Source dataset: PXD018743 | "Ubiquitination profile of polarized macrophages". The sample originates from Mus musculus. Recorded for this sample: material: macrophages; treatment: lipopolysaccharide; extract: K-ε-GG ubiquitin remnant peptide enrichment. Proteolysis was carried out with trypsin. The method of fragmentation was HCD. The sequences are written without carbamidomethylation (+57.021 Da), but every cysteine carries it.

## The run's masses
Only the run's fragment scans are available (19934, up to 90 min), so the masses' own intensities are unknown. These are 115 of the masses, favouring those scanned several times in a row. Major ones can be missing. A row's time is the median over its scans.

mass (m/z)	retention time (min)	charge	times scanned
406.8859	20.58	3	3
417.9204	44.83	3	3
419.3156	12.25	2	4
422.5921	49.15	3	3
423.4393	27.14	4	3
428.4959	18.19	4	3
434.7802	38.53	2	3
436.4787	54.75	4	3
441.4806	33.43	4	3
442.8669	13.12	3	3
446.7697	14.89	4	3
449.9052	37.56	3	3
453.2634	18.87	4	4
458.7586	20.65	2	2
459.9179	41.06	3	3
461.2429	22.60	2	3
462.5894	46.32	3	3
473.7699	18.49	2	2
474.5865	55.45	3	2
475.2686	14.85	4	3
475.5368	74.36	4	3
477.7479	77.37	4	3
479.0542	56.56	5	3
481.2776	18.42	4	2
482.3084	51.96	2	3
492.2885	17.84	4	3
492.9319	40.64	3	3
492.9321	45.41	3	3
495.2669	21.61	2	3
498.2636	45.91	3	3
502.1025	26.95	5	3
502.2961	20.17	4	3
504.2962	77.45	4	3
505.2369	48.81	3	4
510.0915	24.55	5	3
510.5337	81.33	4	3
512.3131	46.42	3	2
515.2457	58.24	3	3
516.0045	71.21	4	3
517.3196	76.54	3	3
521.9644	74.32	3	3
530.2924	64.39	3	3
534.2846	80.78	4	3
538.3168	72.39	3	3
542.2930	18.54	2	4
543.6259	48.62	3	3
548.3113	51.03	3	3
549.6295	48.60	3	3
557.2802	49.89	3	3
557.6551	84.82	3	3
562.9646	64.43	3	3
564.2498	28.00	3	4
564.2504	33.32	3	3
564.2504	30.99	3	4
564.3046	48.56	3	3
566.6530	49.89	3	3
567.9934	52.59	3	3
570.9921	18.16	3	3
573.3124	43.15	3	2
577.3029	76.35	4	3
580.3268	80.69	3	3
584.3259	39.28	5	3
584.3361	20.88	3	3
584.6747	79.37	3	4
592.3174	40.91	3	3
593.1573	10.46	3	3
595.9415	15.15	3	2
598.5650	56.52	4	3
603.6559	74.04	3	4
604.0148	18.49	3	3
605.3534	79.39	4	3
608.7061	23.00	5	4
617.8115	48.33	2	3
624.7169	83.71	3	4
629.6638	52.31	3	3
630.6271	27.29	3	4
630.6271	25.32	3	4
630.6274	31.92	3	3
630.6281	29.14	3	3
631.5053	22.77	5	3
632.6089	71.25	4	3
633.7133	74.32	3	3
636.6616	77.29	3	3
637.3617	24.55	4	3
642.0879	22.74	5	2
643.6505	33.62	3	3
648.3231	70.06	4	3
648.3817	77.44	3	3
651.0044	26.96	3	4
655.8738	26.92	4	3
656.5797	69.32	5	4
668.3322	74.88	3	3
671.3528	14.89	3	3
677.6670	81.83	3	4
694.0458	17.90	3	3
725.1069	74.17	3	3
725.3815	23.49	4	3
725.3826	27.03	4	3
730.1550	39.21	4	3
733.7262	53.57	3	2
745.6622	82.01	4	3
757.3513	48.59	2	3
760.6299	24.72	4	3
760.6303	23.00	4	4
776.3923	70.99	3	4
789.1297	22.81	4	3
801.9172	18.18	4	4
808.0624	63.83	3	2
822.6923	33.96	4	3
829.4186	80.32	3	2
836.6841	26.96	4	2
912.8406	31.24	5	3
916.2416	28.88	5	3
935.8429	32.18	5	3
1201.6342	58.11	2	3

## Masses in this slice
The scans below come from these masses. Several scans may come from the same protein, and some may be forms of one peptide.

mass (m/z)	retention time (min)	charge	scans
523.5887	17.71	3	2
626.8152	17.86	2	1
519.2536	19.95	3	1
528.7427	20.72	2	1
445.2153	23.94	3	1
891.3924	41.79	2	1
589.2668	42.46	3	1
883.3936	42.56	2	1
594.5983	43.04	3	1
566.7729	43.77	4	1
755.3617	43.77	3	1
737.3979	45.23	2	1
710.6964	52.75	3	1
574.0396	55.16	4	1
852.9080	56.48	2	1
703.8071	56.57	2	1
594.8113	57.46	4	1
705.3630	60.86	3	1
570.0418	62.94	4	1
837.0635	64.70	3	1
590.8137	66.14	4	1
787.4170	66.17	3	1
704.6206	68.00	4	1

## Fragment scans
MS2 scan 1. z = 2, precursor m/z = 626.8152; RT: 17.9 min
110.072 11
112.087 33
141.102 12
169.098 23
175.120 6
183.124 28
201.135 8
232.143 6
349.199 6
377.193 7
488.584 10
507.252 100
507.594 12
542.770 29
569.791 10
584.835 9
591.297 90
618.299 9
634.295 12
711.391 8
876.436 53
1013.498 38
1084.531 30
Top candidate: APAHK[GG]ECLGR
Match confidence: 99%
From: Proto-oncogene vav (Vav1, P27870)
Labelled peaks:
| m/z | ion |
|---|---|
| 175.120 | y1 |
| 232.143 | y2 |
| 634.295 | y5 |
| 876.436 | y6 |
| 1013.498 | y7 |
| 507.252 | y7++ |
| 1084.531 | y8 |
| 542.770 | y8++ |
| 591.297 | y9++ |
| 169.098 | b2 |
| 377.193 | b4 |
| 141.102 | a2 |
| 349.199 | a4 |
| 618.299 | precursor-NH3++ |
| 110.072 | Imm-H |
| 112.087 | Imm-R-NH3 |

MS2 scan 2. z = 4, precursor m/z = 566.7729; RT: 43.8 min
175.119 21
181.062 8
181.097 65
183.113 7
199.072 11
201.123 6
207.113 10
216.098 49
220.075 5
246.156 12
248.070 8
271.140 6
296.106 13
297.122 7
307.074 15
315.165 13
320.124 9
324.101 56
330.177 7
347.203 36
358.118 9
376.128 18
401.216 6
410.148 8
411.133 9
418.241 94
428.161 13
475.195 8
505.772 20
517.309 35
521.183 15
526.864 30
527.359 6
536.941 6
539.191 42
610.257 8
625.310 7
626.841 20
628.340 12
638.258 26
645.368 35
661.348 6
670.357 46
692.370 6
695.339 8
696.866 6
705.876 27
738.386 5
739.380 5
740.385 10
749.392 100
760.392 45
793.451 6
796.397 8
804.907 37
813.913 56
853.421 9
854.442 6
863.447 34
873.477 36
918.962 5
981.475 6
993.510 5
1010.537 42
Top candidate: YCSQVESASK[GG]HLDQVATAR
Match confidence: 99%
From: Proto-oncogene vav (Vav1, P27870)
Labelled peaks:
| m/z | ion |
|---|---|
| 175.119 | y1 |
| 246.156 | y2 |
| 347.203 | y3 |
| 418.241 | y4 |
| 517.309 | y5 |
| 645.368 | y6 |
| 760.392 | y7 |
| 873.477 | y8 |
| 1010.537 | y9 |
| 505.772 | y9++ |
| 626.841 | y10++ |
| 670.357 | y11++ |
| 705.876 | y12++ |
| 749.392 | y13++ |
| 813.913 | y14++ |
| 863.447 | y15++ |
| 324.101 | b2 |
| 411.133 | b3 |
| 539.191 | b4 |
| 638.258 | b5 |
| 330.177 | y3-NH3 |
| 401.216 | y4-NH3 |
| 628.340 | y6-NH3 |
| 993.510 | y9-NH3 |
| 661.348 | y11-H2O++ |
| 696.866 | y12-H2O++ |
| 740.385 | y13-H2O++ |
| 804.907 | y14-H2O++ |
| 854.442 | y15-H2O++ |
| 918.962 | y16-NH3++ |
| 521.183 | b4-H2O |
| 296.106 | a2 |
| 216.098 | internal SQ |
| 220.075 | internal CS-CO |
| 248.070 | internal CS |
| 315.165 | internal SQV |
| 358.118 | internal CSQ-H2O |
| 376.128 | internal CSQ |
| 475.195 | internal CSQV |

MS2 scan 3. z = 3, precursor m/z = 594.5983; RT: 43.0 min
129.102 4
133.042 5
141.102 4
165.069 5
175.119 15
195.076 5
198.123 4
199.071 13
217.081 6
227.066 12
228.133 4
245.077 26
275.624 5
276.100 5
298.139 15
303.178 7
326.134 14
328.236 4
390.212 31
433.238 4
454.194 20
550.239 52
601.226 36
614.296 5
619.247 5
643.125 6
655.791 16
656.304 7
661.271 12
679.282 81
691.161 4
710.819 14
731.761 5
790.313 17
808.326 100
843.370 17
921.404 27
Top candidate: EDVQM[Oxidation]K[GG]LEECSQR
Match confidence: 99%
From: Proto-oncogene vav (Vav1, P27870)
Labelled peaks:
| m/z | ion |
|---|---|
| 175.119 | y1 |
| 303.178 | y2 |
| 390.212 | y3 |
| 550.239 | y4 |
| 275.624 | y4++ |
| 679.282 | y5 |
| 808.326 | y6 |
| 921.404 | y7 |
| 655.791 | y9++ |
| 245.077 | b2 |
| 619.247 | b5 |
| 661.271 | y5-H2O |
| 790.313 | y6-H2O |
| 710.819 | y10-H2O++ |
| 227.066 | b2-H2O |
| 326.134 | b3-H2O |
| 454.194 | b4-H2O |
| 601.226 | b5-H2O |
| 843.370 | b6-H2O |
| 217.081 | a2 |
| 228.133 | internal VQ |
| 276.100 | internal QM[Oxidation] |
| 133.042 | Imm-C(cam) |

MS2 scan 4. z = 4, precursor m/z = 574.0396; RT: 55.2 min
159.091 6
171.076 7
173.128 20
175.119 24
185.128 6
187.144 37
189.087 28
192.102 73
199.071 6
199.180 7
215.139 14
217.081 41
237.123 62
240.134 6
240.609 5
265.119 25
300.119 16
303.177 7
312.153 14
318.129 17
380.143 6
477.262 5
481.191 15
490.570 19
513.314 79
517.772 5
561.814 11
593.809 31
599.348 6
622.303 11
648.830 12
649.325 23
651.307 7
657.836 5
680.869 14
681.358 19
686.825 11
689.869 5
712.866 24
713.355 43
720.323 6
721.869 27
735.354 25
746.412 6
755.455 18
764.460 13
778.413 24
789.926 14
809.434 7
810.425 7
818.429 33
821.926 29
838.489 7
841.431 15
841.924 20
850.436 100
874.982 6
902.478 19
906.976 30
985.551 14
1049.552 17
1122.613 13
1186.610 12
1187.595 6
Top candidate: YTDTLGSIQQHFM[Oxidation]K[GG]PLQR
Match confidence: 99%
From: Proto-oncogene vav (Vav1, P27870)
Labelled peaks:
| m/z | ion |
|---|---|
| 175.119 | y1 |
| 303.177 | y2 |
| 513.314 | y4 |
| 755.455 | y5 |
| 902.478 | y6 |
| 1049.552 | y7 |
| 1186.610 | y8 |
| 593.809 | y8++ |
| 657.836 | y9++ |
| 721.869 | y10++ |
| 778.413 | y11++ |
| 821.926 | y12++ |
| 850.436 | y13++ |
| 906.976 | y14++ |
| 265.119 | b2 |
| 380.143 | b3 |
| 481.191 | b4 |
| 651.307 | b6 |
| 838.489 | y6-CH4SO |
| 985.551 | y7-CH4SO |
| 1122.613 | y8-CH4SO |
| 561.814 | y8-CH4SO++ |
| 649.325 | y9-NH3++ |
| 689.869 | y10-CH4SO++ |
| 713.355 | y10-NH3++ |
| 746.412 | y11-CH4SO++ |
| 789.926 | y12-CH4SO++ |
| 841.431 | y13-H2O++ |
| 841.924 | y13-NH3++ |
| 874.982 | y14-CH4SO++ |
| 720.323 | b7-H2O |
| 237.123 | a2 |
| 187.144 | internal TL-CO |
| 189.087 | internal TD-CO |
| 199.071 | internal TD-H2O |
| 215.139 | internal TL |
| 217.081 | internal TD |
| 300.119 | internal TDT-H2O |
| 318.129 | internal TDT |

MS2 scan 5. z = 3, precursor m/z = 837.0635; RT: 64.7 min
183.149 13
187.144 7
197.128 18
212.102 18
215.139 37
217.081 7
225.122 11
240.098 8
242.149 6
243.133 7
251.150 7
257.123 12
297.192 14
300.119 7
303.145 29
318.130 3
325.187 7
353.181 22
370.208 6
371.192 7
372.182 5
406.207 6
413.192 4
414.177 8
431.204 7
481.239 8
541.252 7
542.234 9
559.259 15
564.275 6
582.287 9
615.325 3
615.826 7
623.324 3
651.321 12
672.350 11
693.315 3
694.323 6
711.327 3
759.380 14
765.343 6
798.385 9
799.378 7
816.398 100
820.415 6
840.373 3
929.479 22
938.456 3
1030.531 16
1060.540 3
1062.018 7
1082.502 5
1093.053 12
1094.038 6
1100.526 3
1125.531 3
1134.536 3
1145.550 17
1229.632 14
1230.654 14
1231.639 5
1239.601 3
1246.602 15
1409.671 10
Top candidate: EIQQTEEK[GG]YTDTLGSIQQHF
Match confidence: 99%
From: Proto-oncogene vav (Vav1, P27870)
Labelled peaks:
| m/z | ion |
|---|---|
| 303.145 | y2 |
| 431.204 | y3 |
| 559.259 | y4 |
| 672.350 | y5 |
| 759.380 | y6 |
| 816.398 | y7 |
| 929.479 | y8 |
| 1030.531 | y9 |
| 1145.550 | y10 |
| 1246.602 | y11 |
| 1409.671 | y12 |
| 243.133 | b2 |
| 371.192 | b3 |
| 1100.526 | b8 |
| 413.192 | y3-H2O |
| 414.177 | y3-NH3 |
| 541.252 | y4-H2O |
| 542.234 | y4-NH3 |
| 798.385 | y7-H2O |
| 799.378 | y7-NH3 |
| 564.275 | y10-H2O++ |
| 1125.531 | y18-NH3++ |
| 225.122 | b2-H2O |
| 353.181 | b3-H2O |
| 481.239 | b4-H2O |
| 582.287 | b5-H2O |
| 711.327 | b6-H2O |
| 840.373 | b7-H2O |
| 1082.502 | b8-H2O |
| 215.139 | a2 |
| 217.081 | internal TD |
| 242.149 | internal IQ |
| 257.123 | internal QQ |
| 300.119 | internal TDT-H2O |
| 318.130 | internal TDT |
| 370.208 | internal IQQ |
| 406.207 | internal K[GG]Y |

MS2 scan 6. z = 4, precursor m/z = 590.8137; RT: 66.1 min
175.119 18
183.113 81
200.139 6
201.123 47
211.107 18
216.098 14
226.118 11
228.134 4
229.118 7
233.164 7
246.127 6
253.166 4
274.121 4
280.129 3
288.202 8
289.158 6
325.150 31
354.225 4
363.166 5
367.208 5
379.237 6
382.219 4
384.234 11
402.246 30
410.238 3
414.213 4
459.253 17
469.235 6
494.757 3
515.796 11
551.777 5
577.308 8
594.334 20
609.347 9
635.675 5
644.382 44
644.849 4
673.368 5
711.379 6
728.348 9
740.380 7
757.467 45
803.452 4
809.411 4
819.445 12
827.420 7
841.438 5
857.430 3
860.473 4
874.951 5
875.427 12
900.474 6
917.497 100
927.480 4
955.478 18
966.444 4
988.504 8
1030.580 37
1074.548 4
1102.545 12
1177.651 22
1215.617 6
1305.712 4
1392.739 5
Top candidate: EVNLRPQMSQFLCLK[GG]NIR
Match confidence: 99%
From: Proto-oncogene vav (Vav1, P27870)
Labelled peaks:
| m/z | ion |
|---|---|
| 175.119 | y1 |
| 288.202 | y2 |
| 402.246 | y3 |
| 644.382 | y4 |
| 757.467 | y5 |
| 379.237 | y5++ |
| 917.497 | y6 |
| 459.253 | y6++ |
| 1030.580 | y7 |
| 515.796 | y7++ |
| 1177.651 | y8 |
| 1305.712 | y9 |
| 1392.739 | y10 |
| 874.951 | y13++ |
| 635.675 | y14+++ |
| 673.368 | y15+++ |
| 711.379 | y16+++ |
| 229.118 | b2 |
| 384.234 | y3-H2O |
| 900.474 | y6-NH3 |
| 644.849 | y9-NH3++ |
| 211.107 | b2-H2O |
| 325.150 | b3-H2O |
| 594.334 | b5-H2O |
| 819.445 | b7-H2O |
| 201.123 | a2 |
| 200.139 | internal NL-CO |
| 216.098 | internal SQ |
| 226.118 | internal PQ |
| 228.134 | internal NL |
| 246.127 | internal LC-CO |
| 274.121 | internal LC |
| 363.166 | internal SQF |
| 382.219 | internal RPQ |

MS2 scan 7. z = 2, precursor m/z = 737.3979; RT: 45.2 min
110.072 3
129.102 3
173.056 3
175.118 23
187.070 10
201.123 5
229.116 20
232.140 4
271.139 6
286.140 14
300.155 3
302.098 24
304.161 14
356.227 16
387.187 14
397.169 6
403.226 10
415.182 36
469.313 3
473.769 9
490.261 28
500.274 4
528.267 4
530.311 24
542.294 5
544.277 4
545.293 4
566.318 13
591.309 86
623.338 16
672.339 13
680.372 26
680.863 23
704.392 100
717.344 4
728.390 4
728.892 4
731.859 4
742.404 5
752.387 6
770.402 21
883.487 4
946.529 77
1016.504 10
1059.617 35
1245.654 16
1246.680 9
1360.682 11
Top candidate: IDGELK[GG]ITSVER
Match confidence: 99%
From: Proto-oncogene vav (Vav1, P27870)
Labelled peaks:
| m/z | ion |
|---|---|
| 175.118 | y1 |
| 304.161 | y2 |
| 403.226 | y3 |
| 490.261 | y4 |
| 591.309 | y5 |
| 704.392 | y6 |
| 946.529 | y7 |
| 473.769 | y7++ |
| 1059.617 | y8 |
| 530.311 | y8++ |
| 623.338 | y10++ |
| 229.116 | b2 |
| 286.140 | b3 |
| 415.182 | b4 |
| 528.267 | b5 |
| 770.402 | b6 |
| 883.487 | b7 |
| 672.339 | y11-NH3++ |
| 397.169 | b4-H2O |
| 752.387 | b6-H2O |
| 201.123 | a2 |
| 387.187 | a4 |
| 500.274 | a5 |
| 742.404 | a6 |
| 728.390 | precursor-H2O++ |
| 173.056 | internal DG |
| 187.070 | internal GE |
| 300.155 | internal GEL |
| 302.098 | internal DGE |
| 356.227 | internal LK[GG] |
| 469.313 | internal LK[GG]I |
| 542.294 | internal GELK[GG] |
| 728.892 | precursor-H2O++ iso1 |

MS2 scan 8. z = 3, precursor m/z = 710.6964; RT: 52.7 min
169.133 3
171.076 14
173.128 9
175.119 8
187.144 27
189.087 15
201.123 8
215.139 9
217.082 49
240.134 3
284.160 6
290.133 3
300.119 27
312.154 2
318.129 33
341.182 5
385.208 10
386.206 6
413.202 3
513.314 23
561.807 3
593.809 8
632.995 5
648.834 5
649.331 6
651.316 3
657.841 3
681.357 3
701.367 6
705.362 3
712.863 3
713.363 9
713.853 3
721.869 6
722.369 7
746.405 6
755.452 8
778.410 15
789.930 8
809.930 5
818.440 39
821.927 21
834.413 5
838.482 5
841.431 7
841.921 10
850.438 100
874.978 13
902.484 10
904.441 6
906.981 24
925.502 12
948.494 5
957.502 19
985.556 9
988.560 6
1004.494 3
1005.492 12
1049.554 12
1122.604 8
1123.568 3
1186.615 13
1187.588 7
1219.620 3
Relative to scan 4, this peptide measures about 163.06 Da lighter. Shared peaks include scan 4's y8, y8++, y9++, y10++, y11++, y12++, y13++ and y14++. Shifted by that mass: scan 4's b3 to 217.082 (b2 here), b4 to 318.129 (b3 here).
Top candidate: TDTLGSIQQHFM[Oxidation]K[GG]PLQR
Match confidence: 99%
From: Proto-oncogene vav (Vav1, P27870)
Labelled peaks:
| m/z | ion |
|---|---|
| 175.119 | y1 |
| 513.314 | y4 |
| 755.452 | y5 |
| 902.484 | y6 |
| 1049.554 | y7 |
| 1186.615 | y8 |
| 593.809 | y8++ |
| 657.841 | y9++ |
| 721.869 | y10++ |
| 778.410 | y11++ |
| 821.927 | y12++ |
| 850.438 | y13++ |
| 906.981 | y14++ |
| 957.502 | y15++ |
| 217.082 | b2 |
| 318.129 | b3 |
| 985.556 | y7-CH4SO |
| 561.807 | y8-CH4SO++ |
| 649.331 | y9-NH3++ |
| 789.930 | y12-CH4SO++ |
| 818.440 | y13-CH4SO++ |
| 841.431 | y13-H2O++ |
| 841.921 | y13-NH3++ |
| 874.978 | y14-CH4SO++ |
| 925.502 | y15-CH4SO++ |
| 948.494 | y15-H2O++ |
| 300.119 | b3-H2O |
| 413.202 | b4-H2O |
| 189.087 | a2 |
| 290.133 | a3 |
| 173.128 | internal SI-CO |
| 187.144 | internal TL-CO |
| 201.123 | internal SI |
| 215.139 | internal TL |
| 386.206 | internal GSIQ |
| 722.369 | y10++ iso1 |

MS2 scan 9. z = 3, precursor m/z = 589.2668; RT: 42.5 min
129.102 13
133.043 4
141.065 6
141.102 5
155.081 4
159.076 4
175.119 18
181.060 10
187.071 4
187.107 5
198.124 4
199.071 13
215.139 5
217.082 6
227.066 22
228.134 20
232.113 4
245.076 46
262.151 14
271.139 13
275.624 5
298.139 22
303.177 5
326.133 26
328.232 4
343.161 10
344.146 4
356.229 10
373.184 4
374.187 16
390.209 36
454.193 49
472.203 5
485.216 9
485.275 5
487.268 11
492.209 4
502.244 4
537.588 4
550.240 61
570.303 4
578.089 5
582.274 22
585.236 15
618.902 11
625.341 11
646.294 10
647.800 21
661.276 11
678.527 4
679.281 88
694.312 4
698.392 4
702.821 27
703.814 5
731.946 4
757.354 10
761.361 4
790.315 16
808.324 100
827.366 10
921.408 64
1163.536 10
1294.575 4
Against scan 3, this peptide measures about 15.99 Da lighter. Shared peaks include scan 3's y1, y2, y3, y4, y4++, y5, y6 and y7. Shifted by that mass, divided by the ion's charge: scan 3's y9++ to 647.800.
Top candidate: EDVQMK[GG]LEECSQR
Match confidence: 99%
From: Proto-oncogene vav (Vav1, P27870)
Labelled peaks:
| m/z | ion |
|---|---|
| 175.119 | y1 |
| 303.177 | y2 |
| 390.209 | y3 |
| 550.240 | y4 |
| 275.624 | y4++ |
| 679.281 | y5 |
| 808.324 | y6 |
| 921.408 | y7 |
| 1163.536 | y8 |
| 582.274 | y8++ |
| 1294.575 | y9 |
| 647.800 | y9++ |
| 761.361 | y11++ |
| 245.076 | b2 |
| 344.146 | b3 |
| 472.203 | b4 |
| 373.184 | y3-NH3 |
| 661.276 | y5-H2O |
| 790.315 | y6-H2O |
| 702.821 | y10-H2O++ |
| 227.066 | b2-H2O |
| 326.133 | b3-H2O |
| 454.193 | b4-H2O |
| 585.236 | b5-H2O |
| 827.366 | b6-H2O |
| 217.082 | a2 |
| 228.134 | internal VQ |
| 328.232 | internal K[GG]L-CO |
| 343.161 | internal DVQ |
| 356.229 | internal K[GG]L |
| 374.187 | internal MK[GG] |
| 487.268 | internal MK[GG]L |
| 502.244 | internal QMK[GG] |
| 133.043 | Imm-C(cam) |

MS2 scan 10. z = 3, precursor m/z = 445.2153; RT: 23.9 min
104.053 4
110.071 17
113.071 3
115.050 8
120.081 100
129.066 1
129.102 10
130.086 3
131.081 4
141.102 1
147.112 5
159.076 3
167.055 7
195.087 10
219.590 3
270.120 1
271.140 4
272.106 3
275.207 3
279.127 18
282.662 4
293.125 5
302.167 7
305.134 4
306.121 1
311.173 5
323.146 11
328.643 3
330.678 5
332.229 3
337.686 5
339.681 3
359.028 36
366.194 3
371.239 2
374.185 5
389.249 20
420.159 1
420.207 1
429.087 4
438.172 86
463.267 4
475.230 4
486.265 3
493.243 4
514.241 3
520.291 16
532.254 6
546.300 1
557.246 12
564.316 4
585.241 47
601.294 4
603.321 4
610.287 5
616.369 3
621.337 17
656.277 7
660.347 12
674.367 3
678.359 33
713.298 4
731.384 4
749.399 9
Top candidate: HGQDFAGTMK[GG]K
Match confidence: 99%
From: Proto-oncogene vav (Vav1, P27870)
Labelled peaks:
| m/z | ion |
|---|---|
| 147.112 | y1 |
| 389.249 | y2 |
| 520.291 | y3 |
| 621.337 | y4 |
| 311.173 | y4++ |
| 678.359 | y5 |
| 339.681 | y5++ |
| 749.399 | y6 |
| 195.087 | b2 |
| 323.146 | b3 |
| 438.172 | b4 |
| 219.590 | b4++ |
| 585.241 | b5 |
| 293.125 | b5++ |
| 656.277 | b6 |
| 328.643 | b6++ |
| 713.298 | b7 |
| 129.102 | y1-H2O |
| 130.086 | y1-NH3 |
| 371.239 | y2-H2O |
| 603.321 | y4-H2O |
| 302.167 | y4-H2O++ |
| 660.347 | y5-H2O |
| 330.678 | y5-H2O++ |
| 731.384 | y6-H2O |
| 366.194 | y6-H2O++ |
| 305.134 | b3-H2O |
| 306.121 | b3-NH3 |
| 420.159 | b4-H2O |
| 557.246 | a5 |
| 129.066 | internal AG |
| 131.081 | internal GT-CO |
| 159.076 | internal GT |
| 374.185 | internal MK[GG] |
| 475.230 | internal TMK[GG] |
| 532.254 | internal GTMK[GG] |
| 104.053 | Imm-M |
| 110.071 | Imm-H |
| 120.081 | Imm-F |

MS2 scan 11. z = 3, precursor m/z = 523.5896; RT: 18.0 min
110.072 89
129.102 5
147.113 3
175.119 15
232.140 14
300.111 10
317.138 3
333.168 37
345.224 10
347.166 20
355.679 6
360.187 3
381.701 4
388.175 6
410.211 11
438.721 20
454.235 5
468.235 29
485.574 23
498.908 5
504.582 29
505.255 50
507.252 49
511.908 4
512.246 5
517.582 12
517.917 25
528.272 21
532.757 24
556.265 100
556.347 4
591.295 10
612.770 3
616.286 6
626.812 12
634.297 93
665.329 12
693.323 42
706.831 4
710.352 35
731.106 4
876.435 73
Against scan 1, this peptide measures about 316.13 Da heavier. Recurring here: scan 1's y1, y2, y5, y6, y7++ and y9++. Shifted by that mass: scan 1's b4 to 693.323 (b6 here).
Top candidate: CRAPAHK[GG]ECLGR
Match confidence: 99%
From: Proto-oncogene vav (Vav1, P27870)
Labelled peaks:
| m/z | ion |
|---|---|
| 175.119 | y1 |
| 232.140 | y2 |
| 345.224 | y3 |
| 505.255 | y4 |
| 634.297 | y5 |
| 876.435 | y6 |
| 438.721 | y6++ |
| 507.252 | y7++ |
| 591.295 | y9++ |
| 626.812 | y10++ |
| 317.138 | b2 |
| 388.175 | b3 |
| 556.265 | b5 |
| 693.323 | b6 |
| 347.166 | b6++ |
| 468.235 | b7++ |
| 532.757 | b8++ |
| 612.770 | b9++ |
| 616.286 | y5-H2O |
| 300.111 | b2-NH3 |
| 528.272 | a5 |
| 665.329 | a6 |
| 517.582 | precursor-H2O+++ |
| 517.917 | precursor-NH3+++ |
| 110.072 | Imm-H |

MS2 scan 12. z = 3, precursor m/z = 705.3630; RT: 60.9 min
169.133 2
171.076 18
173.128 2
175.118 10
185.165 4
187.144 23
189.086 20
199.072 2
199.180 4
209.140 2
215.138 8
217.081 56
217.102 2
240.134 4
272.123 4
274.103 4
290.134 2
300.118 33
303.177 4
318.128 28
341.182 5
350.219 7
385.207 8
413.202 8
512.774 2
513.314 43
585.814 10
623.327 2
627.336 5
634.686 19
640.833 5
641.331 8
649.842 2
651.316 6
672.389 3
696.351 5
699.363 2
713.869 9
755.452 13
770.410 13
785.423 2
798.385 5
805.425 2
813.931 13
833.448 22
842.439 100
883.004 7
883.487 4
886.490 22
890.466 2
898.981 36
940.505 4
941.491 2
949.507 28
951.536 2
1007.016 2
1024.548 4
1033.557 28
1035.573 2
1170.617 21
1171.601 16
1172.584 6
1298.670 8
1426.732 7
Against scan 8, the neutral mass is about 16.00 Da lighter. The peaks in common include scan 8's b2, b3, y1, y4 and y5. Moved by the same mass, divided by the ion's charge: that scan's y6 to 886.490, y7 to 1033.557, y8 to 1170.617, y8++ to 585.814, y9++ to 649.842.
Top candidate: TDTLGSIQQHFMK[GG]PLQR
Match confidence: 99%
From: Proto-oncogene vav (Vav1, P27870)
Labelled peaks:
| m/z | ion |
|---|---|
| 175.118 | y1 |
| 303.177 | y2 |
| 513.314 | y4 |
| 755.452 | y5 |
| 886.490 | y6 |
| 1033.557 | y7 |
| 1170.617 | y8 |
| 585.814 | y8++ |
| 1298.670 | y9 |
| 649.842 | y9++ |
| 1426.732 | y10 |
| 713.869 | y10++ |
| 770.410 | y11++ |
| 813.931 | y12++ |
| 842.439 | y13++ |
| 898.981 | y14++ |
| 949.507 | y15++ |
| 1007.016 | y16++ |
| 217.081 | b2 |
| 318.128 | b3 |
| 641.331 | y9-NH3++ |
| 890.466 | y14-NH3++ |
| 940.505 | y15-H2O++ |
| 199.072 | b2-H2O |
| 300.118 | b3-H2O |
| 413.202 | b4-H2O |
| 189.086 | a2 |
| 290.134 | a3 |
| 699.363 | precursor-H2O+++ |
| 187.144 | internal TL-CO |
| 215.138 | internal TL |

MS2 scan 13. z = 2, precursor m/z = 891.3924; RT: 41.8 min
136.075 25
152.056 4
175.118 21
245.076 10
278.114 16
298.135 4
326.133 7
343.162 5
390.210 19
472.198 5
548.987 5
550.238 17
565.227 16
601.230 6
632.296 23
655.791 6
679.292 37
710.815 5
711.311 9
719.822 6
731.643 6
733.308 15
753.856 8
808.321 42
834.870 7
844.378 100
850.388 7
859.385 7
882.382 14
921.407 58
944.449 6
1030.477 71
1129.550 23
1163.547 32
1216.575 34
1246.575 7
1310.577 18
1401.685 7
Same neutral mass as scan 3, at another charge. The peaks in common include scan 3's b2, y1, y3, y4, y6, y7 and y9++.
Top candidate: EDVQM[Oxidation]K[GG]LEECSQR
Match confidence: 99%
From: Proto-oncogene vav (Vav1, P27870)
Labelled peaks:
| m/z | ion |
|---|---|
| 175.118 | y1 |
| 390.210 | y3 |
| 550.238 | y4 |
| 808.321 | y6 |
| 921.407 | y7 |
| 1163.547 | y8 |
| 1310.577 | y9 |
| 655.791 | y9++ |
| 719.822 | y10++ |
| 245.076 | b2 |
| 472.198 | b4 |
| 1246.575 | y9-CH4SO |
| 710.815 | y10-H2O++ |
| 711.311 | y10-NH3++ |
| 326.133 | b3-H2O |
| 601.230 | b5-H2O |
| 882.382 | precursor-H2O++ |
| 343.162 | internal DVQ |

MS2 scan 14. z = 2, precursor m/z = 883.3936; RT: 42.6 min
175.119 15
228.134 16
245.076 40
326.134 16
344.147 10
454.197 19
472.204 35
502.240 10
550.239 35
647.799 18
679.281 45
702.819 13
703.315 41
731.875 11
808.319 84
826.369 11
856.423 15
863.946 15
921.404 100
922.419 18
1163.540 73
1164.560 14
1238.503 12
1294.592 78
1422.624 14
Same neutral mass as scan 9, in a different charge state and at about the same time. Recurring here: scan 9's y1, y4, y5, y6, y7, y8, y9 and y9++.
Top candidate: EDVQMK[GG]LEECSQR
Match confidence: 99%
From: Proto-oncogene vav (Vav1, P27870)
Labelled peaks:
| m/z | ion |
|---|---|
| 175.119 | y1 |
| 550.239 | y4 |
| 679.281 | y5 |
| 808.319 | y6 |
| 921.404 | y7 |
| 1163.540 | y8 |
| 1294.592 | y9 |
| 647.799 | y9++ |
| 1422.624 | y10 |
| 245.076 | b2 |
| 344.147 | b3 |
| 472.204 | b4 |
| 702.819 | y10-H2O++ |
| 703.315 | y10-NH3++ |
| 326.134 | b3-H2O |
| 454.197 | b4-H2O |
| 228.134 | internal VQ |
| 502.240 | internal QMK[GG] |

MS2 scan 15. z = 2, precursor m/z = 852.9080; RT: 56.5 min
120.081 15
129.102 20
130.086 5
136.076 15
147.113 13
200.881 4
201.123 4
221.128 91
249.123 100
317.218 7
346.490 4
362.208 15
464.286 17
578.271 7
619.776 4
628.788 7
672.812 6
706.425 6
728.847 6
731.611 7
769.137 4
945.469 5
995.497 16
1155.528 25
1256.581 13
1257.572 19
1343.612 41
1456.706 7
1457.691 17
Top candidate: TFLSTCCEK[GG]FGLK
Match confidence: 99%
From: Proto-oncogene vav (Vav1, P27870)
Labelled peaks:
| m/z | ion |
|---|---|
| 147.113 | y1 |
| 317.218 | y3 |
| 464.286 | y4 |
| 706.425 | y5 |
| 995.497 | y7 |
| 1155.528 | y8 |
| 578.271 | y8++ |
| 1256.581 | y9 |
| 628.788 | y9++ |
| 1343.612 | y10 |
| 1456.706 | y11 |
| 728.847 | y11++ |
| 249.123 | b2 |
| 362.208 | b3 |
| 129.102 | y1-H2O |
| 130.086 | y1-NH3 |
| 221.128 | a2 |
| 201.123 | internal LS |
| 120.081 | Imm-F |

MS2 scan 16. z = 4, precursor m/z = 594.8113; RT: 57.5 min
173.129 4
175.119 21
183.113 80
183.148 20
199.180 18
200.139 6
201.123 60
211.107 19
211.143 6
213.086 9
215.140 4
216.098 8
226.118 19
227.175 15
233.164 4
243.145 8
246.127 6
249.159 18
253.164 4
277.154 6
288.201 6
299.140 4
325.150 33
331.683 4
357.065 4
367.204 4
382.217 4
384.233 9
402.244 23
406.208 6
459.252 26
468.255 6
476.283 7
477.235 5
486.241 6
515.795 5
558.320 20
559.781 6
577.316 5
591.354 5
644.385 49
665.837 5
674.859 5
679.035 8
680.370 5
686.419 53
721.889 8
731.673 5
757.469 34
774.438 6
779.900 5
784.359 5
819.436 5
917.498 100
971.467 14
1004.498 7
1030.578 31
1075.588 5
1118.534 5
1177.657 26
Relative to scan 6, this peptide measures about 15.99 Da heavier. Recurring here: that scan's y3, y4, y5, y6, y6++, y7, y7++ and y8.
Top candidate: EVNLRPQM[Oxidation]SQFLCLK[GG]NIR
Match confidence: 90%
From: Proto-oncogene vav (Vav1, P27870)
Labelled peaks:
| m/z | ion |
|---|---|
| 175.119 | y1 |
| 288.201 | y2 |
| 402.244 | y3 |
| 644.385 | y4 |
| 757.469 | y5 |
| 253.164 | y5+++ |
| 917.498 | y6 |
| 459.252 | y6++ |
| 1030.578 | y7 |
| 515.795 | y7++ |
| 1177.657 | y8 |
| 384.233 | y3-H2O |
| 211.107 | b2-H2O |
| 325.150 | b3-H2O |
| 819.436 | b7-H2O |
| 201.123 | a2 |
| 216.098 | internal SQ |
| 226.118 | internal PQ |
| 382.217 | internal RPQ |

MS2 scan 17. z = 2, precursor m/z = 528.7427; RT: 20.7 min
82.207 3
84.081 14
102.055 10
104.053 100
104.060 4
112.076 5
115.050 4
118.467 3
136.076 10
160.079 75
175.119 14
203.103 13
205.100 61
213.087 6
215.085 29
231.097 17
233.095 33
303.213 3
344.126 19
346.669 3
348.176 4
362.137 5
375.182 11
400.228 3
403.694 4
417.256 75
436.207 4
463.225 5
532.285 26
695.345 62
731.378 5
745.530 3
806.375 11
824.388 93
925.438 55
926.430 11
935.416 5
Top candidate: MTEYDK[GG]R
Match confidence: 99%
From: Proto-oncogene vav (Vav1, P27870)
Labelled peaks:
| m/z | ion |
|---|---|
| 175.119 | y1 |
| 417.256 | y2 |
| 532.285 | y3 |
| 695.345 | y4 |
| 348.176 | y4++ |
| 824.388 | y5 |
| 925.438 | y6 |
| 463.225 | y6++ |
| 233.095 | b2 |
| 362.137 | b3 |
| 400.228 | y2-NH3 |
| 806.375 | y5-H2O |
| 403.694 | y5-H2O++ |
| 215.085 | b2-H2O |
| 344.126 | b3-H2O |
| 205.100 | a2 |
| 203.103 | internal TE-CO |
| 213.087 | internal TE-H2O |
| 231.097 | internal TE |
| 102.055 | Imm-E |
| 104.053 | Imm-M |
| 136.076 | Imm-Y |

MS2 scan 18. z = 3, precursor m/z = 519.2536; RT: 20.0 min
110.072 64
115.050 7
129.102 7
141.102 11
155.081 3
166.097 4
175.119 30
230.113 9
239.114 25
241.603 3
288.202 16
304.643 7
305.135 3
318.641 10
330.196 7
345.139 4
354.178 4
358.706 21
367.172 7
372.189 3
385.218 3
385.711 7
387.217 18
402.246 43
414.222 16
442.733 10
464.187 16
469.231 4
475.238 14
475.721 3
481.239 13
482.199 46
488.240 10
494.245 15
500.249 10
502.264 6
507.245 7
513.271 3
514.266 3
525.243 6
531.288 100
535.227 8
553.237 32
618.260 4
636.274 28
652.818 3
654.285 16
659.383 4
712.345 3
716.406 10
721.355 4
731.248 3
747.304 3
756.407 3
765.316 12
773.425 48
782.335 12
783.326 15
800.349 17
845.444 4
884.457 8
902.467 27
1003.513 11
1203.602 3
Top candidate: HTQDATEK[GG]ENLR
Match confidence: 99%
From: Proto-oncogene vav (Vav1, P27870)
Labelled peaks:
| m/z | ion |
|---|---|
| 175.119 | y1 |
| 288.202 | y2 |
| 402.246 | y3 |
| 531.288 | y4 |
| 773.425 | y5 |
| 387.217 | y5++ |
| 902.467 | y6 |
| 1003.513 | y7 |
| 502.264 | y7++ |
| 239.114 | b2 |
| 367.172 | b3 |
| 482.199 | b4 |
| 241.603 | b4++ |
| 553.237 | b5 |
| 654.285 | b6 |
| 783.326 | b7 |
| 385.218 | y3-NH3 |
| 514.266 | y4-NH3 |
| 756.407 | y5-NH3 |
| 884.457 | y6-H2O |
| 442.733 | y6-H2O++ |
| 464.187 | b4-H2O |
| 535.227 | b5-H2O |
| 636.274 | b6-H2O |
| 318.641 | b6-H2O++ |
| 765.316 | b7-H2O |
| 525.243 | a5 |
| 230.113 | internal TQ |
| 345.139 | internal TQD |
| 354.178 | internal EK[GG]-H2O |
| 372.189 | internal EK[GG] |
| 110.072 | Imm-H |

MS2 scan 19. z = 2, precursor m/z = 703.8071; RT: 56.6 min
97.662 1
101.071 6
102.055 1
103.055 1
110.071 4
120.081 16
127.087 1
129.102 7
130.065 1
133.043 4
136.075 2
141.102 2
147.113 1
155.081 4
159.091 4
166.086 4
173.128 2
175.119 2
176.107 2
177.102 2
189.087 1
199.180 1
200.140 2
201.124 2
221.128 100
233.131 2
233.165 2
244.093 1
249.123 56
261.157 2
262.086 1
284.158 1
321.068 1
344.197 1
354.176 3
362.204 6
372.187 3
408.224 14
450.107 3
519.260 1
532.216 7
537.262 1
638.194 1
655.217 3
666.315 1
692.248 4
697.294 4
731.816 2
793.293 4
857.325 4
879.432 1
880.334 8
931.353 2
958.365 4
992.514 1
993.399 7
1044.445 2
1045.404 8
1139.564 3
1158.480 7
Relative to scan 15, this peptide measures about 298.20 Da lighter. Recurring here: that scan's b2 and b3. Moved by the same mass: that scan's y4 to 166.086 (y1 here), y5 to 408.224 (y2 here), y7 to 697.294 (y4 here), y8 to 857.325 (y5 here), y9 to 958.365 (y6 here).
Top candidate: TFLSTCCEK[GG]F
Match confidence: 99%
From: Proto-oncogene vav (Vav1, P27870)
Labelled peaks:
| m/z | ion |
|---|---|
| 166.086 | y1 |
| 408.224 | y2 |
| 537.262 | y3 |
| 697.294 | y4 |
| 857.325 | y5 |
| 958.365 | y6 |
| 1045.404 | y7 |
| 1158.480 | y8 |
| 249.123 | b2 |
| 362.204 | b3 |
| 519.260 | y3-H2O |
| 344.197 | b3-H2O |
| 221.128 | a2 |
| 173.128 | internal LS-CO |
| 189.087 | internal ST |
| 201.124 | internal LS |
| 233.165 | internal FL-CO |
| 261.157 | internal FL |
| 262.086 | internal TC |
| 321.068 | internal CC |
| 354.176 | internal EK[GG]-H2O |
| 372.187 | internal EK[GG] |
| 450.107 | internal CCE |
| 532.216 | internal CEK[GG] |
| 692.248 | internal CCEK[GG] |
| 102.055 | Imm-E |
| 120.081 | Imm-F |
| 133.043 | Imm-C(cam) |

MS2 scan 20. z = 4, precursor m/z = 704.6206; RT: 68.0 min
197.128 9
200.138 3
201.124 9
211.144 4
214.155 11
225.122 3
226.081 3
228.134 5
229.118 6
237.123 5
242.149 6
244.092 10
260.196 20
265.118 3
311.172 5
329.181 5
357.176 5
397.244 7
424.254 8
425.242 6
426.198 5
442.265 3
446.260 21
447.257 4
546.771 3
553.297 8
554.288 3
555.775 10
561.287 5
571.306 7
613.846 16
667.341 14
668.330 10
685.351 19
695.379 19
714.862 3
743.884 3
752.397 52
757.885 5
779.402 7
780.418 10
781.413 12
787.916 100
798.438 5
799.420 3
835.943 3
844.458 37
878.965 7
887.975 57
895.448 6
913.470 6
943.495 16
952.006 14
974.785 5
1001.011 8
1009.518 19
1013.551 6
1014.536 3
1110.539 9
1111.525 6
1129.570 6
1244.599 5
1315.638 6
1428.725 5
Top candidate: QLSIENLDQSLANYGRPK[GG]IDGELK
Match confidence: 99%
From: Proto-oncogene vav (Vav1, P27870)
Labelled peaks:
| m/z | ion |
|---|---|
| 260.196 | y2 |
| 446.260 | y4 |
| 561.287 | y5 |
| 1013.551 | y8 |
| 613.846 | y10++ |
| 695.379 | y11++ |
| 752.397 | y12++ |
| 787.916 | y13++ |
| 844.458 | y14++ |
| 887.975 | y15++ |
| 952.006 | y16++ |
| 1009.518 | y17++ |
| 242.149 | b2 |
| 329.181 | b3 |
| 442.265 | b4 |
| 571.306 | b5 |
| 685.351 | b6 |
| 798.438 | b7 |
| 743.884 | y12-NH3++ |
| 779.402 | y13-NH3++ |
| 835.943 | y14-NH3++ |
| 878.965 | y15-H2O++ |
| 943.495 | y16-NH3++ |
| 1001.011 | y17-NH3++ |
| 225.122 | b2-NH3 |
| 311.172 | b3-H2O |
| 424.254 | b4-H2O |
| 425.242 | b4-NH3 |
| 553.297 | b5-H2O |
| 667.341 | b6-H2O |
| 668.330 | b6-NH3 |
| 780.418 | b7-H2O |
| 781.413 | b7-NH3 |
| 895.448 | b8-H2O |
| 1110.539 | b10-H2O |
| 1111.525 | b10-NH3 |
| 214.155 | a2 |
| 200.138 | internal NL-CO |
| 201.124 | internal LS |
| 226.081 | internal EN-H2O |
| 228.134 | internal NL |
| 229.118 | internal LD |
| 244.092 | internal EN |
| 357.176 | internal IEN |

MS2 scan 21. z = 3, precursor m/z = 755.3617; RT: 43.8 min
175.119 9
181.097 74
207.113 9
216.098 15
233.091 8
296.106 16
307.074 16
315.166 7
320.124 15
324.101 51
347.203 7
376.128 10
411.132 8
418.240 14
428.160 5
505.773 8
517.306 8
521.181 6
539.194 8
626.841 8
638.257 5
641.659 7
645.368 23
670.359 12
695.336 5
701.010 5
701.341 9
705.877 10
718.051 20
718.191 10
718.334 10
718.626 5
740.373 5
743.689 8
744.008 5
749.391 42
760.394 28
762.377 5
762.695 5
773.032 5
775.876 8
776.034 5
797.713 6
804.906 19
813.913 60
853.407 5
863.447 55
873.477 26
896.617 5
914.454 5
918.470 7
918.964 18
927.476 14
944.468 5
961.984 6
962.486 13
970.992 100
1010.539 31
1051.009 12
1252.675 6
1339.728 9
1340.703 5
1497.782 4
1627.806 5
Same neutral mass as scan 2, in a different charge state and at about the same time. The peaks in common include that scan's y9, y9++, y10++, y11++, y12++, y13++, y14++ and y15++.
Top candidate: YCSQVESASK[GG]HLDQVATAR
Match confidence: 99%
From: Proto-oncogene vav (Vav1, P27870)
Labelled peaks:
| m/z | ion |
|---|---|
| 175.119 | y1 |
| 347.203 | y3 |
| 418.240 | y4 |
| 517.306 | y5 |
| 645.368 | y6 |
| 760.394 | y7 |
| 873.477 | y8 |
| 1010.539 | y9 |
| 505.773 | y9++ |
| 1252.675 | y10 |
| 626.841 | y10++ |
| 670.359 | y11++ |
| 705.877 | y12++ |
| 1497.782 | y13 |
| 749.391 | y13++ |
| 813.913 | y14++ |
| 863.447 | y15++ |
| 927.476 | y16++ |
| 970.992 | y17++ |
| 1051.009 | y18++ |
| 701.010 | y18+++ |
| 324.101 | b2 |
| 411.132 | b3 |
| 539.194 | b4 |
| 638.257 | b5 |
| 804.906 | y14-H2O++ |
| 918.470 | y16-H2O++ |
| 918.964 | y16-NH3++ |
| 961.984 | y17-H2O++ |
| 962.486 | y17-NH3++ |
| 521.181 | b4-H2O |
| 296.106 | a2 |
| 216.098 | internal SQ |
| 315.166 | internal SQV |
| 376.128 | internal CSQ |
| 701.341 | y18+++ iso1 |

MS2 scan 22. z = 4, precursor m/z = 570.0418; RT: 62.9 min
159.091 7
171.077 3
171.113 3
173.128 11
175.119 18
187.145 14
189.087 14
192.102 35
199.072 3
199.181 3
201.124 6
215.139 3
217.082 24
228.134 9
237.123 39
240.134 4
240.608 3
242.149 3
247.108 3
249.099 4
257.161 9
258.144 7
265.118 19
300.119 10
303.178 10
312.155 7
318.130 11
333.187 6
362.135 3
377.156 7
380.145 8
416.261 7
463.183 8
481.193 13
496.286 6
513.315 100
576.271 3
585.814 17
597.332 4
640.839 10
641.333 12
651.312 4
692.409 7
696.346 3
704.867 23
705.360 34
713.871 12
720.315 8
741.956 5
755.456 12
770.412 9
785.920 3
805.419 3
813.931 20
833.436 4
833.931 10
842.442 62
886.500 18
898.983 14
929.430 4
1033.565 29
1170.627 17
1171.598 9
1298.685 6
Against scan 4, this peptide measures about 15.99 Da lighter. Shared peaks include that scan's b2, b3, b4, y1, y2, y4 and y5. Moved by the same mass, divided by the ion's charge: that scan's y6 to 886.500, y7 to 1033.565, y8 to 1170.627, y8++ to 585.814, y10++ to 713.871.
Top candidate: YTDTLGSIQQHFMK[GG]PLQR
Match confidence: 99%
From: Proto-oncogene vav (Vav1, P27870)
Labelled peaks:
| m/z | ion |
|---|---|
| 175.119 | y1 |
| 303.178 | y2 |
| 416.261 | y3 |
| 513.315 | y4 |
| 257.161 | y4++ |
| 755.456 | y5 |
| 886.500 | y6 |
| 1033.565 | y7 |
| 1170.627 | y8 |
| 585.814 | y8++ |
| 1298.685 | y9 |
| 713.871 | y10++ |
| 770.412 | y11++ |
| 813.931 | y12++ |
| 842.442 | y13++ |
| 898.983 | y14++ |
| 705.360 | y17+++ |
| 265.118 | b2 |
| 380.145 | b3 |
| 481.193 | b4 |
| 496.286 | y4-NH3 |
| 641.333 | y9-NH3++ |
| 805.419 | y12-NH3++ |
| 833.436 | y13-H2O++ |
| 833.931 | y13-NH3++ |
| 247.108 | b2-H2O |
| 362.135 | b3-H2O |
| 463.183 | b4-H2O |
| 576.271 | b5-H2O |
| 720.315 | b7-H2O |
| 237.123 | a2 |
| 171.113 | internal LG |
| 173.128 | internal SI-CO |
| 187.145 | internal TL-CO |
| 189.087 | internal TD-CO |
| 199.072 | internal TD-H2O |
| 201.124 | internal SI |
| 215.139 | internal TL |
| 217.082 | internal TD |
| 240.134 | internal LGS-H2O |
| 242.149 | internal IQ |
| 258.144 | internal LGS |
| 300.119 | internal TDT-H2O |
| 318.130 | internal TDT |

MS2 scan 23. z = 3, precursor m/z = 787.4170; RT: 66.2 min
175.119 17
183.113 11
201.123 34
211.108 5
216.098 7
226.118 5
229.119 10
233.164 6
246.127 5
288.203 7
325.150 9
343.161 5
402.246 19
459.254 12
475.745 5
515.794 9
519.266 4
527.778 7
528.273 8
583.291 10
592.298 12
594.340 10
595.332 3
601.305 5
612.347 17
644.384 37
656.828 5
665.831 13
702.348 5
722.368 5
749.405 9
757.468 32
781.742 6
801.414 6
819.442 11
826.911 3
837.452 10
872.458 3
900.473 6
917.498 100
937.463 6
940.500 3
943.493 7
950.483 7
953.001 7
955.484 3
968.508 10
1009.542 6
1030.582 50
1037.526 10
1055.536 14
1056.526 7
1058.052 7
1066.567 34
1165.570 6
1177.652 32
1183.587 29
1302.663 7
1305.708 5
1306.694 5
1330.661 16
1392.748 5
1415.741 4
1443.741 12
The same neutral mass as scan 6, at another charge and at about the same time. Shared peaks include that scan's y5, y6, y6++, y7, y7++, y8, y9 and y10.
Top candidate: EVNLRPQMSQFLCLK[GG]NIR
Match confidence: 99%
From: Proto-oncogene vav (Vav1, P27870)
Labelled peaks:
| m/z | ion |
|---|---|
| 175.119 | y1 |
| 288.203 | y2 |
| 402.246 | y3 |
| 644.384 | y4 |
| 757.468 | y5 |
| 917.498 | y6 |
| 459.254 | y6++ |
| 1030.582 | y7 |
| 515.794 | y7++ |
| 1177.652 | y8 |
| 1305.708 | y9 |
| 1392.748 | y10 |
| 953.001 | y14++ |
| 1009.542 | y15++ |
| 1066.567 | y16++ |
| 229.119 | b2 |
| 343.161 | b3 |
| 612.347 | b5 |
| 837.452 | b7 |
| 1055.536 | b9 |
| 528.273 | b9++ |
| 1183.587 | b10 |
| 592.298 | b10++ |
| 1330.661 | b11 |
| 665.831 | b11++ |
| 1443.741 | b12 |
| 722.368 | b12++ |
| 900.473 | y6-NH3 |
| 1058.052 | y16-NH3++ |
| 211.108 | b2-H2O |
| 325.150 | b3-H2O |
| 594.340 | b5-H2O |
| 819.442 | b7-H2O |
| 950.483 | b8-H2O |
| 475.745 | b8-H2O++ |
| 1037.526 | b9-H2O |
| 519.266 | b9-H2O++ |
| 1165.570 | b10-H2O |
| 583.291 | b10-H2O++ |
| 656.828 | b11-H2O++ |
| 201.123 | a2 |
| 1302.663 | a11 |
| 1415.741 | a12 |
| 781.742 | precursor-NH3+++ |
| 216.098 | internal SQ |
| 226.118 | internal PQ |

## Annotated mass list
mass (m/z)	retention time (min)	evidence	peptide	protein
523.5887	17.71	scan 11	CRAPAHK[GG]ECLGR	Vav1
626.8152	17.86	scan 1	APAHK[GG]ECLGR	Vav1
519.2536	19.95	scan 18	HTQDATEK[GG]ENLR	Vav1
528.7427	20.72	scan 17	MTEYDK[GG]R	Vav1
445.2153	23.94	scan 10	HGQDFAGTMK[GG]K	Vav1
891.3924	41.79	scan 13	EDVQM[Oxidation]K[GG]LEECSQR	Vav1
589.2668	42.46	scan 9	EDVQMK[GG]LEECSQR	Vav1
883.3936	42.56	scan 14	EDVQMK[GG]LEECSQR	Vav1
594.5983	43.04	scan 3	EDVQM[Oxidation]K[GG]LEECSQR	Vav1
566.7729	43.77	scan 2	YCSQVESASK[GG]HLDQVATAR	Vav1
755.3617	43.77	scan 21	YCSQVESASK[GG]HLDQVATAR	Vav1
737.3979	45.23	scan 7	IDGELK[GG]ITSVER	Vav1
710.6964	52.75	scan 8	TDTLGSIQQHFM[Oxidation]K[GG]PLQR	Vav1
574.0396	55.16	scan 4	YTDTLGSIQQHFM[Oxidation]K[GG]PLQR	Vav1
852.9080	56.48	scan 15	TFLSTCCEK[GG]FGLK	Vav1
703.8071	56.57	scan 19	TFLSTCCEK[GG]F	Vav1
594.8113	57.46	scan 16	EVNLRPQM[Oxidation]SQFLCLK[GG]NIR	Vav1
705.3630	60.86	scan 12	TDTLGSIQQHFMK[GG]PLQR	Vav1
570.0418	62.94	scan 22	YTDTLGSIQQHFMK[GG]PLQR	Vav1
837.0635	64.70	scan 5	EIQQTEEK[GG]YTDTLGSIQQHF	Vav1
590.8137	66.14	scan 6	EVNLRPQMSQFLCLK[GG]NIR	Vav1
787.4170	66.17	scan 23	EVNLRPQMSQFLCLK[GG]NIR	Vav1
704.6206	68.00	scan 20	QLSIENLDQSLANYGRPK[GG]IDGELK	Vav1

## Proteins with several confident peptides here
- Scans 1, 2, 3, 4, 5, 6, 7, 8, 9, 10, 11, 12, 13, 14, 15, 16, 17, 18, 19, 20, 21, 22 and 23: 15 peptides of Proto-oncogene vav (Vav1, P27870). These scans cover residues 59-89, 189-195, 201-226, 283-314, 346-357, 387-416, 549-560 and 567-577 of its 845 residues.